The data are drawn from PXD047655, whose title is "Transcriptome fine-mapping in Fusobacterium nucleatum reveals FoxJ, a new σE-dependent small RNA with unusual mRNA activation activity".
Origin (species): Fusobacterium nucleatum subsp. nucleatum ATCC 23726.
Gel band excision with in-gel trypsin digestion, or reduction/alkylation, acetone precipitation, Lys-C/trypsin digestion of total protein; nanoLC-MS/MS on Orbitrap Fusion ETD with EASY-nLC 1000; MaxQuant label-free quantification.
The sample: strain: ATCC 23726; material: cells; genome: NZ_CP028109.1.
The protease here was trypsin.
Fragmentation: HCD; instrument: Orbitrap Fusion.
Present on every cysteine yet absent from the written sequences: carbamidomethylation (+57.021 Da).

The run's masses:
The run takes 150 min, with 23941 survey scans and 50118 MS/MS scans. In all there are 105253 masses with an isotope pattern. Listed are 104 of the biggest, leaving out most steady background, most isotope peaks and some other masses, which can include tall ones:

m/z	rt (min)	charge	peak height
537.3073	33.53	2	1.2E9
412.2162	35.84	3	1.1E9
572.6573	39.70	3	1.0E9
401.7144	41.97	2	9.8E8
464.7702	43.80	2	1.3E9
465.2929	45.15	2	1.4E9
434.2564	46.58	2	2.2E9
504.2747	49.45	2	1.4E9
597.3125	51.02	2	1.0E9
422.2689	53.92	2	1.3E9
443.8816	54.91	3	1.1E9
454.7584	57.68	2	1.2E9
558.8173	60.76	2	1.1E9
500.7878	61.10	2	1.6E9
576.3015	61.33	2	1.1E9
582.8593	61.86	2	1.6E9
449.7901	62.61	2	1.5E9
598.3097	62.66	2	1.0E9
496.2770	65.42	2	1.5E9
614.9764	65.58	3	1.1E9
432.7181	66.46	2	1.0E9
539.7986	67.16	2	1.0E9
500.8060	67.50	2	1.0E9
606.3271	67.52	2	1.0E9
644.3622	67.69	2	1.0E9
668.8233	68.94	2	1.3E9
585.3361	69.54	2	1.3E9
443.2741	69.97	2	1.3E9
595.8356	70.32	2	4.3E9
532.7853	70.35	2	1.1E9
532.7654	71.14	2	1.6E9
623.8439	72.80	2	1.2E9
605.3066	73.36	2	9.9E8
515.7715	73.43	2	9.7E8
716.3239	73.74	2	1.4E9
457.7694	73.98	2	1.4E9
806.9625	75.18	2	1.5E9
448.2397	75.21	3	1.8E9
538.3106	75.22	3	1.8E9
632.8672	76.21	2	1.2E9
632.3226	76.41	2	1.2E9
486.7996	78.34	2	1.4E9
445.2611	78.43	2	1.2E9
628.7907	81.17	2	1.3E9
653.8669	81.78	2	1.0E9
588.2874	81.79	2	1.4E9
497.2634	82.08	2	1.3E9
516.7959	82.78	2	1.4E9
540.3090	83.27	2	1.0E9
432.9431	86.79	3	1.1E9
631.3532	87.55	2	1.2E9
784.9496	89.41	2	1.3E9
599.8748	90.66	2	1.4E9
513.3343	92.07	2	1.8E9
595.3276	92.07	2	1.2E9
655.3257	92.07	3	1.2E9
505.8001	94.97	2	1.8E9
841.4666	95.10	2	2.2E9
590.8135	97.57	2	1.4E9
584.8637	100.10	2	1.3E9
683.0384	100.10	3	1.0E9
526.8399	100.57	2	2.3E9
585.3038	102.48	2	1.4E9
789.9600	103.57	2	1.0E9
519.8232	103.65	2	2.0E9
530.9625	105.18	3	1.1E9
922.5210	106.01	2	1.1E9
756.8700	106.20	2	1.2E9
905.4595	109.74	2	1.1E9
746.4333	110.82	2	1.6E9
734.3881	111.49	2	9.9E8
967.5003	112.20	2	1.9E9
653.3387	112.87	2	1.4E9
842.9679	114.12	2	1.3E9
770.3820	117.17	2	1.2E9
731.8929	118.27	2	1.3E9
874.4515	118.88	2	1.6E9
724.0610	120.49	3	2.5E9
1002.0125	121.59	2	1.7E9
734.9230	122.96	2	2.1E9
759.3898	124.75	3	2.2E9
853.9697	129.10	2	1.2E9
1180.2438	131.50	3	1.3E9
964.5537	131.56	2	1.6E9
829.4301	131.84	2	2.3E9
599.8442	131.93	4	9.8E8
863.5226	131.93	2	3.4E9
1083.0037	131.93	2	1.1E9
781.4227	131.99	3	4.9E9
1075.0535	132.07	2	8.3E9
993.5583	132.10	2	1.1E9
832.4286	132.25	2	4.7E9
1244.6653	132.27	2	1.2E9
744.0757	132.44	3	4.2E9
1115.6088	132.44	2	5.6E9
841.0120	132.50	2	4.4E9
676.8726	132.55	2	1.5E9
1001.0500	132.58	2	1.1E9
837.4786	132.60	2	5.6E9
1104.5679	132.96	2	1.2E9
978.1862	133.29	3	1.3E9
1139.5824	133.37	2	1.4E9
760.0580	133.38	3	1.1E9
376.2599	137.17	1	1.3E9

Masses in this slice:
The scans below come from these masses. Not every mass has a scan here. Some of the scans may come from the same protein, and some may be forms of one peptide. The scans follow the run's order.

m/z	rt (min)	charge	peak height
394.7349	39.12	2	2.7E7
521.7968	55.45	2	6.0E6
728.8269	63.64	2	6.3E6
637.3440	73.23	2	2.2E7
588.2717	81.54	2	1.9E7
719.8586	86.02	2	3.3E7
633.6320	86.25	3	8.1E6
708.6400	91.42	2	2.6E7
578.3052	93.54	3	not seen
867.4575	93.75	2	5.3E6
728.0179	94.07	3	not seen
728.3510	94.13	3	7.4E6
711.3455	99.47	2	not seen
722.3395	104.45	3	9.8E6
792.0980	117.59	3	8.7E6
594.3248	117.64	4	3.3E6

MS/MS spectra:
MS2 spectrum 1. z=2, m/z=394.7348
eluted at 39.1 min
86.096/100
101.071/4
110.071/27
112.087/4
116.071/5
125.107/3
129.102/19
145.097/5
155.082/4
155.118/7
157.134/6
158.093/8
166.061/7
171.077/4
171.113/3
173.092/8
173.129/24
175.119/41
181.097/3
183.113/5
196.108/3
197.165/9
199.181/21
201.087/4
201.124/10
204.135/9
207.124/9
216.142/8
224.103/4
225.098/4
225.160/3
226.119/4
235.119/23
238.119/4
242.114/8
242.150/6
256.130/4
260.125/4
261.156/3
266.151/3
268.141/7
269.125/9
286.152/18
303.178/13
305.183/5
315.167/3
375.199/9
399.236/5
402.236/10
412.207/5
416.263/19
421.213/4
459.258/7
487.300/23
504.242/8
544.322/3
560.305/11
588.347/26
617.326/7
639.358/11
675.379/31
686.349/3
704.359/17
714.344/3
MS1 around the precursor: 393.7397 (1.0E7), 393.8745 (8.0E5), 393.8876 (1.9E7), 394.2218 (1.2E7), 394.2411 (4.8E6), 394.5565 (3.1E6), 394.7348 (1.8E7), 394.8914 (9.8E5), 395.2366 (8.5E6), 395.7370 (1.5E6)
Candidate peptides:
- LSTALQR: 50%
- LSTAIQR: 50%
Source protein: Elongation factor G (fusA, D5REM4)
Matched peaks (best match):
- 86.096: immonium L/I
- 101.071: immonium Q
- 112.087: immonium R-NH3
- 145.097: internal TA-CO
- 155.082: internal TA-H2O
- 158.093: y1-NH3
- 173.092: internal TA
- 173.129: a2
- 175.119: y1
- 183.113: b2-H2O
- 201.124: b2
- 242.114: internal STA-H2O
- 242.150: internal LQ
- 260.125: internal STA
- 286.152: y2-NH3
- 303.178: y2
- 399.236: y3-NH3
- 416.263: y3
- 487.300: y4
- 588.347: y5
- 675.379: y6
Likely co-fragmented peptide: LITGPTGK (2+), giving y2 204.135, y3 305.183, y4 402.236, y5 459.258, y6 560.305

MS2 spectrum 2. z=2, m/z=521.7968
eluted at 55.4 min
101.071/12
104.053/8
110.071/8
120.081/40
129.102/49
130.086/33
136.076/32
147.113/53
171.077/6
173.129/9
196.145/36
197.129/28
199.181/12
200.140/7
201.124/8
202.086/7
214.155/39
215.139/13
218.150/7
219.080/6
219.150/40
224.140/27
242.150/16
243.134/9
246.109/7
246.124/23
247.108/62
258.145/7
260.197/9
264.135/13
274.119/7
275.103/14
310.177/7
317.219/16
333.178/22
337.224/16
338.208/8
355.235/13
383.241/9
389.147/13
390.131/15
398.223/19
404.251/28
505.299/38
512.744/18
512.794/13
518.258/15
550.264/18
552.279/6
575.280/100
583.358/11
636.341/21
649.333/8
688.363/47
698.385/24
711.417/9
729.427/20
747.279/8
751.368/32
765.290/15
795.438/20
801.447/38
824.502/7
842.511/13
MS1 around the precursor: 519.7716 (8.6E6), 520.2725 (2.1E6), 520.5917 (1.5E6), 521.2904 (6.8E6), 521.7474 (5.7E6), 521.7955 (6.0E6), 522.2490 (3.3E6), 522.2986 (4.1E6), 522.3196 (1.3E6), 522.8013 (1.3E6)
Candidate peptides:
- QLLIGGQGEK: 99%
Source protein: Elongation factor G (fusA, D5REM4)
Matched peaks:
- 101.071: a1
- 129.102: y1-H2O
- 130.086: y1-NH3
- 147.113: y1
- 214.155: a2
- 224.140: b2-H2O
- 242.150: b2
- 258.145: y2-H2O
- 333.178: y3
- 337.224: b3-H2O
- 338.208: b3-NH3
- 355.235: b3
- 512.794: precursor-H2O++
- 518.258: y5
- 575.280: y6
- 688.363: y7
- 801.447: y8
Likely co-fragmented peptide: QYDMTSGLK (2+), giving y2 260.197, y3 317.219, y4 404.251, y5 505.299, y6 636.341, y7 751.368

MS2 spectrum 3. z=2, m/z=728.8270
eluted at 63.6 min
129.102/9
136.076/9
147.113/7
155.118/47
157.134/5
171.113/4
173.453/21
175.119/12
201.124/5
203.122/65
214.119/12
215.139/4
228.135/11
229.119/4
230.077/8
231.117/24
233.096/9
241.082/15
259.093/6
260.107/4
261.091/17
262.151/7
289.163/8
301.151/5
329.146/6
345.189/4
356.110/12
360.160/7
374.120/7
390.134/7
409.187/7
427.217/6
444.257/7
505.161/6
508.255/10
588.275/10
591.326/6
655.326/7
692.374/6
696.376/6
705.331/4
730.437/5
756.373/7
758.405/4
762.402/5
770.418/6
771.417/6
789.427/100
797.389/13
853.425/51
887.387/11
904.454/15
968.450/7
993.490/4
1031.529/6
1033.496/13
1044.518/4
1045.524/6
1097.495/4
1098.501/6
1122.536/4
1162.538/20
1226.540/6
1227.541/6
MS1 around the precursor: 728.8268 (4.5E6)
Candidate peptides:
- VMEEDPTFVM[+15.9949]SR: 99%
Source protein: Elongation factor G (fusA, D5REM4)
Matched peaks:
- 175.119: y1
- 203.122: a2
- 231.117: b2
- 262.151: y2
- 345.189: y3-CH4SO
- 356.110: internal EED-H2O
- 360.160: b3
- 374.120: internal EED
- 390.134: internal MEE
- 409.187: y3
- 427.217: y7++
- 444.257: y4-CH4SO
- 505.161: internal MEED
- 508.255: y4
- 591.326: y5-CH4SO
- 655.326: y5
- 692.374: y6-CH4SO
- 756.373: y6
- 789.427: y7-CH4SO
- 853.425: y7
- 904.454: y8-CH4SO
- 968.450: y8
- 1033.496: y9-CH4SO
- 1097.495: y9
- 1162.538: y10-CH4SO
- 1226.540: y10
- 1227.541: y10 isotope

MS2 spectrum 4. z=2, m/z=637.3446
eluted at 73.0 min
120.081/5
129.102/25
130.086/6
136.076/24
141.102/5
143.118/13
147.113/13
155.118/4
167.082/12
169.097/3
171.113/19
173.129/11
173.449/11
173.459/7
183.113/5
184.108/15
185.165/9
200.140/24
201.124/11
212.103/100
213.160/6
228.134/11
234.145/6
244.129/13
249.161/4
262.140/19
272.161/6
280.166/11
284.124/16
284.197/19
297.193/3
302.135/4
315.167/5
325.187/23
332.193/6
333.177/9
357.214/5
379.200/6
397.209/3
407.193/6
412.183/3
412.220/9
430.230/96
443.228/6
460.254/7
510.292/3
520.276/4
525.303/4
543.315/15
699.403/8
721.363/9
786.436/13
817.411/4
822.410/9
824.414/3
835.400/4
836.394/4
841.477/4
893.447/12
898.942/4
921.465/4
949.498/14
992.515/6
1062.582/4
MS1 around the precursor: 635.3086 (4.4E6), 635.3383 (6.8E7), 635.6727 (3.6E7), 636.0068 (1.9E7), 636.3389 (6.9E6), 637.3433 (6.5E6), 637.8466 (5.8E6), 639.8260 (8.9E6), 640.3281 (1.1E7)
Candidate peptides:
- PNIYSGVLPADK: 99%
Source protein: Elongation factor G (fusA, D5REM4)
Matched peaks:
- 129.102: y1-H2O
- 130.086: y1-NH3
- 136.076: immonium Y
- 141.102: internal PA-CO
- 147.113: y1
- 169.097: internal PA
- 184.108: a2
- 185.165: internal VL-CO
- 200.140: internal NI-CO
- 212.103: b2
- 213.160: internal VL
- 228.134: internal NI
- 244.129: y2-H2O
- 262.140: y2
- 284.124: internal PAD
- 297.193: a3
- 315.167: y3-H2O
- 325.187: b3
- 333.177: y3
- 357.214: internal SGVL
- 397.209: internal LPAD
- 407.193: internal YSGV
- 412.220: y4-H2O
- 430.230: y4
- 525.303: y5-H2O
- 543.315: y5
- 699.403: y7
- 786.436: y8
- 949.498: y9
- 1062.582: y10

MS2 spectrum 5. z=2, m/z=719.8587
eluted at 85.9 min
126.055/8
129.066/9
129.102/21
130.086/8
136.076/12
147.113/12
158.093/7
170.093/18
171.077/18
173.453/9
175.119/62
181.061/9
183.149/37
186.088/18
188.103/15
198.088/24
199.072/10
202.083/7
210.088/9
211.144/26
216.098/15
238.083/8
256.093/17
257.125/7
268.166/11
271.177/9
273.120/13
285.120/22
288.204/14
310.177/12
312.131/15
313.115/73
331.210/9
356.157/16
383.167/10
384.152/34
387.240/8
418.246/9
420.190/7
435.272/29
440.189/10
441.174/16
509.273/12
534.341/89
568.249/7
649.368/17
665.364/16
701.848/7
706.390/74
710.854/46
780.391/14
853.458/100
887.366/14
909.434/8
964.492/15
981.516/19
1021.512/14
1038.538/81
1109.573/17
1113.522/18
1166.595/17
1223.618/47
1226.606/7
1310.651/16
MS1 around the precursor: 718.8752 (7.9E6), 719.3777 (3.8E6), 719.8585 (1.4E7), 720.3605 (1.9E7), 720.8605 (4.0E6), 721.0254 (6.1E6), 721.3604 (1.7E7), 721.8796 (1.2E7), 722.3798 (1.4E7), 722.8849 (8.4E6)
Candidate peptides:
- QSGGAGQFGDVFIR: 99%
Source protein: Elongation factor G (fusA, D5REM4)
Matched peaks:
- 129.066: internal GA
- 158.093: y1-NH3
- 175.119: y1
- 186.088: internal GQ
- 188.103: a2
- 198.088: b2-H2O
- 199.072: b2-NH3
- 202.083: internal SGG
- 216.098: b2
- 256.093: b3-NH3
- 257.125: internal AGQ
- 271.177: y2-NH3
- 273.120: b3
- 288.204: y2
- 312.131: b4-H2O
- 313.115: b4-NH3
- 383.167: b5-H2O
- 384.152: b5-NH3
- 418.246: y3-NH3
- 435.272: y3
- 440.189: b6-H2O
- 441.174: b6-NH3
- 534.341: y4
- 568.249: b7-H2O
- 649.368: y5
- 706.390: y6
- 710.854: precursor-H2O++
- 853.458: y7
- 887.366: b10-H2O
- 964.492: y8-NH3
- 981.516: y8
- 1021.512: y9-NH3
- 1038.538: y9
- 1109.573: y10
- 1166.595: y11
- 1223.618: y12
- 1310.651: y13

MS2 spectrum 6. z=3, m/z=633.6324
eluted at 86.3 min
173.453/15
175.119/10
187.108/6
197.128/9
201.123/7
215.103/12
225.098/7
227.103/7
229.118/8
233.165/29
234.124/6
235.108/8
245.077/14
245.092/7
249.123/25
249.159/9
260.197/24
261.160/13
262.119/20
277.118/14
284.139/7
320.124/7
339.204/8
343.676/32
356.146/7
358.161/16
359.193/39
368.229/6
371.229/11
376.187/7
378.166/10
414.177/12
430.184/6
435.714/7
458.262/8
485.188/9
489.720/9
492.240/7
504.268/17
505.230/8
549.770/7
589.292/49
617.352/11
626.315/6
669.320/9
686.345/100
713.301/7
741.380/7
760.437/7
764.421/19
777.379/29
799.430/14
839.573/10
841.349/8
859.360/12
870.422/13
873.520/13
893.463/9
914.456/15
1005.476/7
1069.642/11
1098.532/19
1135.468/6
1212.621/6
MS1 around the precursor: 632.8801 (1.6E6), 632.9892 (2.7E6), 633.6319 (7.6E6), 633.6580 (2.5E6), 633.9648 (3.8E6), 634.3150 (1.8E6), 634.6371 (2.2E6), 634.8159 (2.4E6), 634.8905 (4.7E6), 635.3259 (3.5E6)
Candidate peptides:
- FEHSDKDFEFIDEIK: 99%
Source protein: Elongation factor G (fusA, D5REM4)
Matched peaks:
- 249.123: a2
- 260.197: y2
- 277.118: b2
- 371.229: y3-H2O
- 414.177: b3
- 430.184: b7++
- 504.268: y4
- 617.352: y5
- 764.421: y6
- 841.349: b7-H2O
- 859.360: b7
- 893.463: y7
- 1135.468: b9
Likely co-fragmented peptide: KKEPEEEIDIPPWMR (3+), giving y1 175.119, y3 492.240, y4 589.292, y5 686.345, b6 741.380, y6 799.430, b7 870.422, y7 914.456, b9 1098.532

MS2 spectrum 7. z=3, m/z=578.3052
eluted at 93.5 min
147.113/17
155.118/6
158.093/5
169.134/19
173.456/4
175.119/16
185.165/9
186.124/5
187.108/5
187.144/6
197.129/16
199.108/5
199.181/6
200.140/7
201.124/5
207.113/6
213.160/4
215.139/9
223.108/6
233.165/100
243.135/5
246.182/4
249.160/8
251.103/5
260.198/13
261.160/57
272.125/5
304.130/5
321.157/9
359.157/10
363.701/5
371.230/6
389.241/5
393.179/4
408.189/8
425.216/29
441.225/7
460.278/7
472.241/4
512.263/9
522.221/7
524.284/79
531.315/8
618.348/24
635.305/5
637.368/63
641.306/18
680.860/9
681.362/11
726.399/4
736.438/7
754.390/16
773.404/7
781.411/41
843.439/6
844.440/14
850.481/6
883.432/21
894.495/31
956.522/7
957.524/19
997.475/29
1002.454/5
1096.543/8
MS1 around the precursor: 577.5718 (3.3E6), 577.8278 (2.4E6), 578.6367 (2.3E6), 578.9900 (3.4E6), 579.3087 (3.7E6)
Candidate peptides:
- FGVHAELENVIVSYR: 99%
Source protein: Elongation factor G (fusA, D5REM4)
Matched peaks:
- 158.093: y1-NH3
- 175.119: y1
- 321.157: b6++
- 408.189: y3-NH3
- 425.216: y3
- 441.225: b4
- 512.263: b5
- 524.284: y4
- 637.368: y5
- 641.306: b6
- 726.399: a7
- 736.438: y6
- 754.390: b7
- 850.481: y7
- 883.432: b8
- 997.475: b9
- 1096.543: b10
Likely co-fragmented peptide: FLIYSAAELK (2+), giving y1 147.113, y2 260.198, b2 261.160, y3 389.241, y4 460.278, y5 531.315, y6 618.348, y7 781.411, y8 894.495

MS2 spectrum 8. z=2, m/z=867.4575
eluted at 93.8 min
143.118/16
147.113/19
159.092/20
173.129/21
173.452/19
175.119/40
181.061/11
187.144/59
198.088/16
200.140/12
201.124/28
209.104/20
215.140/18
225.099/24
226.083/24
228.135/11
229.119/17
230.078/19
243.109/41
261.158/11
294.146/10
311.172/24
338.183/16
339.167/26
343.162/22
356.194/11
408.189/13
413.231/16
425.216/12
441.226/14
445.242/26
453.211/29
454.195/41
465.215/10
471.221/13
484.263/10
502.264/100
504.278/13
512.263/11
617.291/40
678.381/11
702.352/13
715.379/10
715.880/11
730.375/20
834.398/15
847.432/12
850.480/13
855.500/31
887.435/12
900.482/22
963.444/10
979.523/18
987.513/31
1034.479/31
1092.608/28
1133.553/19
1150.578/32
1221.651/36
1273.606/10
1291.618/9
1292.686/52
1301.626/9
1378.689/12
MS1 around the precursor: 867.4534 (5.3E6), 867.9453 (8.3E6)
Candidate peptides:
- FGVHAELENVIVSYR picked at isotope +1: 99%
Source protein: Elongation factor G (fusA, D5REM4)
Matched peaks:
- 175.119: y1
- 338.183: y2
- 343.162: internal ENV
- 408.189: y3-NH3
- 413.231: a4
- 425.216: y3
- 441.226: b4
- 512.263: b5
- 715.379: y12++
- 715.880: y12++ isotope
- 850.480: y7
- 979.523: y8
- 1092.608: y9
- 1221.651: y10
- 1292.686: y11

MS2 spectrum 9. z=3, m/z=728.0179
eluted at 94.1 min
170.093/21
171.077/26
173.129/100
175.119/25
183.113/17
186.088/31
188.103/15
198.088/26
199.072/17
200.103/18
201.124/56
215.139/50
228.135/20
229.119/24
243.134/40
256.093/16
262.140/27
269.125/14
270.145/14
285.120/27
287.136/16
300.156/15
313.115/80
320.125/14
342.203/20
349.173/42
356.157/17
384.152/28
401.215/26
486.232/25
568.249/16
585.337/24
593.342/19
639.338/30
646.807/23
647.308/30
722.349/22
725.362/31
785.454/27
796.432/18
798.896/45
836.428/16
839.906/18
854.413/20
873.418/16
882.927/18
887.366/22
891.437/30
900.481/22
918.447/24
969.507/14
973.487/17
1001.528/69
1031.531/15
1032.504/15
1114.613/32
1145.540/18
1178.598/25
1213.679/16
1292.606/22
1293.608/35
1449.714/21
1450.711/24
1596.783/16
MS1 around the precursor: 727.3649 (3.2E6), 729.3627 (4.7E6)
Compared with scan 5, the neutral mass is about 743.33 Da heavier. Shifted by that mass: scan 5's y1 to 918.447 (y7 here), y2 to 1031.531 (y8 here), y3 to 1178.598 (y9 here), y6 to 1449.714 (y12 here), y7 to 1596.783 (y13 here).
Candidate peptides:
- QSGGAGQFGDVFIRFEHSDK: 99%
Source protein: Elongation factor G (fusA, D5REM4)
Matched peaks:
- 186.088: internal GGA
- 188.103: a2
- 198.088: b2-H2O
- 199.072: b2-NH3
- 256.093: b3-NH3
- 262.140: y2
- 313.115: b4-NH3
- 320.125: internal FGD
- 349.173: y3
- 384.152: b5-NH3
- 486.232: y4
- 568.249: b7-H2O
- 639.338: y10++
- 722.349: precursor-NH3+++
- 725.362: y12++
- 798.896: y13++
- 839.906: b16-H2O++
- 854.413: y14-NH3++
- 882.927: y15-NH3++
- 887.366: b10-H2O
- 891.437: y15++
- 918.447: y7
- 1031.531: y8
- 1178.598: y9
- 1449.714: y12
- 1450.711: y12 isotope
- 1596.783: y13

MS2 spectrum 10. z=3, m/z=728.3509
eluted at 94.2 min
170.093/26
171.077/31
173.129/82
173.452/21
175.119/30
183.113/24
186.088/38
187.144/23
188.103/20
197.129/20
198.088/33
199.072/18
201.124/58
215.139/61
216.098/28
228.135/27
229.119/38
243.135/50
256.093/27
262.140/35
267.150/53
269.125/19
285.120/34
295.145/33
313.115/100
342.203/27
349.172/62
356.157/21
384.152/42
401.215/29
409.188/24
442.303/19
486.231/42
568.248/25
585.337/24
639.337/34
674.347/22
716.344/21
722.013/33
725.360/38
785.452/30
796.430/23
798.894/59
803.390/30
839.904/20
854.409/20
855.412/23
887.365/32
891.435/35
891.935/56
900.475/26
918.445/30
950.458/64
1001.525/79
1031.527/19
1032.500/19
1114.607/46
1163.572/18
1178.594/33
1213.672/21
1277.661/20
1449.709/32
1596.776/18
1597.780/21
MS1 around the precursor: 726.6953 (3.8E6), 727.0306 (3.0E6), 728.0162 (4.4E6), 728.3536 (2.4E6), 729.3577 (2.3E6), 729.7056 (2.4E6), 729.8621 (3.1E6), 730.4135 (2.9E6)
Candidate peptides:
- QSGGAGQFGDVFIRFEHSDK picked at isotope +1: 99%
Source protein: Elongation factor G (fusA, D5REM4)
Matched peaks:
- 186.088: internal GQ
- 188.103: a2
- 198.088: b2-H2O
- 199.072: b2-NH3
- 216.098: b2
- 256.093: b3-NH3
- 262.140: y2
- 313.115: b4-NH3
- 349.172: y3
- 384.152: b5-NH3
- 486.231: y4
- 568.248: b7-H2O
- 639.337: y10++
- 722.013: precursor-H2O+++
- 725.360: y12++
- 798.894: y13++
- 839.904: b16-H2O++
- 854.409: y14-NH3++
- 887.365: b10-H2O
- 891.435: y15++
- 891.935: y15++ isotope
- 918.445: y7
- 1031.527: y8
- 1178.594: y9
- 1277.661: y10
- 1449.709: y12
- 1596.776: y13
- 1597.780: y13 isotope

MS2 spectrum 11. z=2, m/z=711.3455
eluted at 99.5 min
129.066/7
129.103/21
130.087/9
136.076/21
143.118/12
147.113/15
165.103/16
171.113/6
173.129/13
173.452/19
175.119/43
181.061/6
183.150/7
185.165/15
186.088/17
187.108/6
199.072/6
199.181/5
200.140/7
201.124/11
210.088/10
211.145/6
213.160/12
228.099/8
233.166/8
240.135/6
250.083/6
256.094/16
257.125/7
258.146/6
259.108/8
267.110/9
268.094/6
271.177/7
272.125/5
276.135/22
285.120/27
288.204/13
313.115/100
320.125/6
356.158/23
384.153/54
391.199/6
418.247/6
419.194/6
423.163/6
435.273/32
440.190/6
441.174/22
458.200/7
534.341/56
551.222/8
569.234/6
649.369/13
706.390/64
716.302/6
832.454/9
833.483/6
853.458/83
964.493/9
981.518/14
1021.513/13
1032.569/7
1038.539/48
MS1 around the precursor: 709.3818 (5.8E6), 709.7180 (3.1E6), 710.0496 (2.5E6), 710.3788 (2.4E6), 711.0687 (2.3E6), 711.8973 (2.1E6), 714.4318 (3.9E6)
Compared with scan 5, the neutral mass is about 17.03 Da lighter. Recurring here: scan 5's y2, y3, y4, y5, y6, y7, y8 and y9. Moved by the same mass: that scan's b2 to 199.072, b3 to 256.094.
Candidate peptides:
- [-17.0265]-QSGGAGQFGDVFIR: 99%
Source protein: Elongation factor G (fusA, D5REM4)
Matched peaks:
- 129.066: internal GA
- 175.119: y1
- 181.061: b2-H2O
- 186.088: internal GQ
- 199.072: b2
- 228.099: a3
- 256.094: b3
- 257.125: internal AGQ
- 271.177: y2-NH3
- 272.125: internal GDV
- 276.135: internal QF
- 285.120: a4
- 288.204: y2
- 313.115: b4
- 320.125: internal FGD
- 356.158: a5
- 384.153: b5
- 418.247: y3-NH3
- 419.194: internal FGDV
- 423.163: b6-H2O
- 435.273: y3
- 441.174: b6
- 534.341: y4
- 551.222: b7-H2O
- 569.234: b7
- 649.369: y5
- 706.390: y6
- 716.302: b8
- 853.458: y7
- 964.493: y8-NH3
- 981.518: y8
- 1021.513: y9-NH3
- 1038.539: y9

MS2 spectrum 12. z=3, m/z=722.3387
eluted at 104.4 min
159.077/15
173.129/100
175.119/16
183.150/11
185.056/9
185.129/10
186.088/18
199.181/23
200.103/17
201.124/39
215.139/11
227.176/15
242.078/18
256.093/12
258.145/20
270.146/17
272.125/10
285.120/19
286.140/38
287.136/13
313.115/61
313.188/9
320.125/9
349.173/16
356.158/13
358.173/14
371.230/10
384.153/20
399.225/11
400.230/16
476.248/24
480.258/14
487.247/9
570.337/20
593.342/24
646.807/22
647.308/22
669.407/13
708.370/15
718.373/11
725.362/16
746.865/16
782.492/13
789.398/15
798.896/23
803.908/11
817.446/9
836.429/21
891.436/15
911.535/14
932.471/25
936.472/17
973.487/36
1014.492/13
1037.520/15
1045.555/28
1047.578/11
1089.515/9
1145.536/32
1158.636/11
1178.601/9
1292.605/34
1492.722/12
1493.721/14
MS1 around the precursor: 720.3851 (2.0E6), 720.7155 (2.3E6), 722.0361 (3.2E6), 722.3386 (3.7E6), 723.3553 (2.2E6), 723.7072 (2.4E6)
Against scan 9, this peptide measures about 17.04 Da lighter. Recurring here: scan 9's y3, y9, y12++, y13++ and y15++.
Candidate peptides:
- [-17.0265]-QSGGAGQFGDVFIRFEHSDK: 90%
Source protein: Elongation factor G (fusA, D5REM4)
Matched peaks:
- 256.093: b3
- 285.120: a4
- 313.115: b4
- 349.173: y3
- 356.158: a5
- 384.153: b5
- 725.362: y12++
- 798.896: y13++
- 891.436: y15++
- 1178.601: y9
Likely co-fragmented peptide: SLSAQALSIFGDHQDIYAAR (3+), giving y1 175.119, b2 201.124, y4 480.258, y5 593.342, y6 708.370, y7 836.429, y8 973.487, y10 1145.536, y11 1292.605, y13 1492.722

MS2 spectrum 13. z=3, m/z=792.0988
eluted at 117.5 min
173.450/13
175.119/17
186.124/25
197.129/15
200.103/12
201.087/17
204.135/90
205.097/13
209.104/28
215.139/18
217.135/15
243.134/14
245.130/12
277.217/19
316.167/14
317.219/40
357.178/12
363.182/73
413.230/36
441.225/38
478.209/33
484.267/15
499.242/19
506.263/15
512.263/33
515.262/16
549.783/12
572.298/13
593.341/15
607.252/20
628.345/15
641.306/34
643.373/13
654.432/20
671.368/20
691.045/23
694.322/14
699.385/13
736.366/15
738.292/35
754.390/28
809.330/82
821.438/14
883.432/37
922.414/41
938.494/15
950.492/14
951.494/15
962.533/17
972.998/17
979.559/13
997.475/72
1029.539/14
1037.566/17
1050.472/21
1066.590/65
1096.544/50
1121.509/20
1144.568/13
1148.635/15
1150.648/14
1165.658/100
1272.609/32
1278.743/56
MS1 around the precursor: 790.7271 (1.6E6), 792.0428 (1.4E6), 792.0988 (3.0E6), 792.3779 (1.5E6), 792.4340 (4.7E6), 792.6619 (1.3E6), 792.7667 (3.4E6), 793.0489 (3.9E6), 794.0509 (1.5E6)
Relative to scan 7, the neutral mass is about 641.38 Da heavier. Recurring here: that scan's b4, b5, b6, b7, b8, b9 and b10. Moved by the same mass: that scan's y3 to 1066.590 (y9 here), y4 to 1165.658 (y10 here), y5 to 1278.743 (y11 here).
Candidate peptides:
- FGVHAELENVIVSYRETILGK: 99%
Source protein: Elongation factor G (fusA, D5REM4)
Matched peaks:
- 186.124: y2-H2O
- 197.129: internal TI-H2O
- 201.087: internal AE
- 204.135: y2
- 205.097: b2
- 209.104: internal HA
- 215.139: internal TI
- 243.134: internal EL
- 317.219: y3
- 357.178: internal LEN
- 413.230: a4
- 441.225: b4
- 484.267: a5
- 499.242: b9++
- 512.263: b5
- 641.306: b6
- 643.373: y6-NH3
- 691.045: y18+++
- 754.390: b7
- 883.432: b8
- 962.533: y8-NH3
- 972.998: b17++
- 979.559: y8
- 997.475: b9
- 1029.539: b18++
- 1066.590: y9
- 1096.544: b10
- 1148.635: y10-NH3
- 1165.658: y10
- 1278.743: y11

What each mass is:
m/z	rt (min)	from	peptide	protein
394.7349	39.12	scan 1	LSTALQR (I or L uncertain)	fusA
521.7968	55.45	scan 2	QLLIGGQGEK	fusA
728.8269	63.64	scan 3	VMEEDPTFVM[+15.9949]SR	fusA
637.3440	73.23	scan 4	PNIYSGVLPADK	fusA
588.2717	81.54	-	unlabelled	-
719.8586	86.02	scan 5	QSGGAGQFGDVFIR	fusA
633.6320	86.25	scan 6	FEHSDKDFEFIDEIK	fusA
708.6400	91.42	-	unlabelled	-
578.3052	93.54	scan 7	FGVHAELENVIVSYR	fusA
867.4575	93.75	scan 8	FGVHAELENVIVSYR picked at isotope +1	fusA
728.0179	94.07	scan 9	QSGGAGQFGDVFIRFEHSDK	fusA
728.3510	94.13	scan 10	QSGGAGQFGDVFIRFEHSDK picked at isotope +1	fusA
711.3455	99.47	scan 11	[-17.0265]-QSGGAGQFGDVFIR	fusA
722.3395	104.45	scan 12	[-17.0265]-QSGGAGQFGDVFIRFEHSDK	fusA
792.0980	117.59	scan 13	FGVHAELENVIVSYRETILGK	fusA
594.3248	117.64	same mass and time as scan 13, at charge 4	FGVHAELENVIVSYRETILGK	fusA

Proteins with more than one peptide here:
- Scans 1, 2, 3, 4, 5, 6, 7, 8, 9, 10, 11, 12 and 13: 9 peptides of Elongation factor G (fusA, D5REM4). These scans cover residues 403-414, 420-438, 444-453, 466-486 and 496-524 of its 690 residues.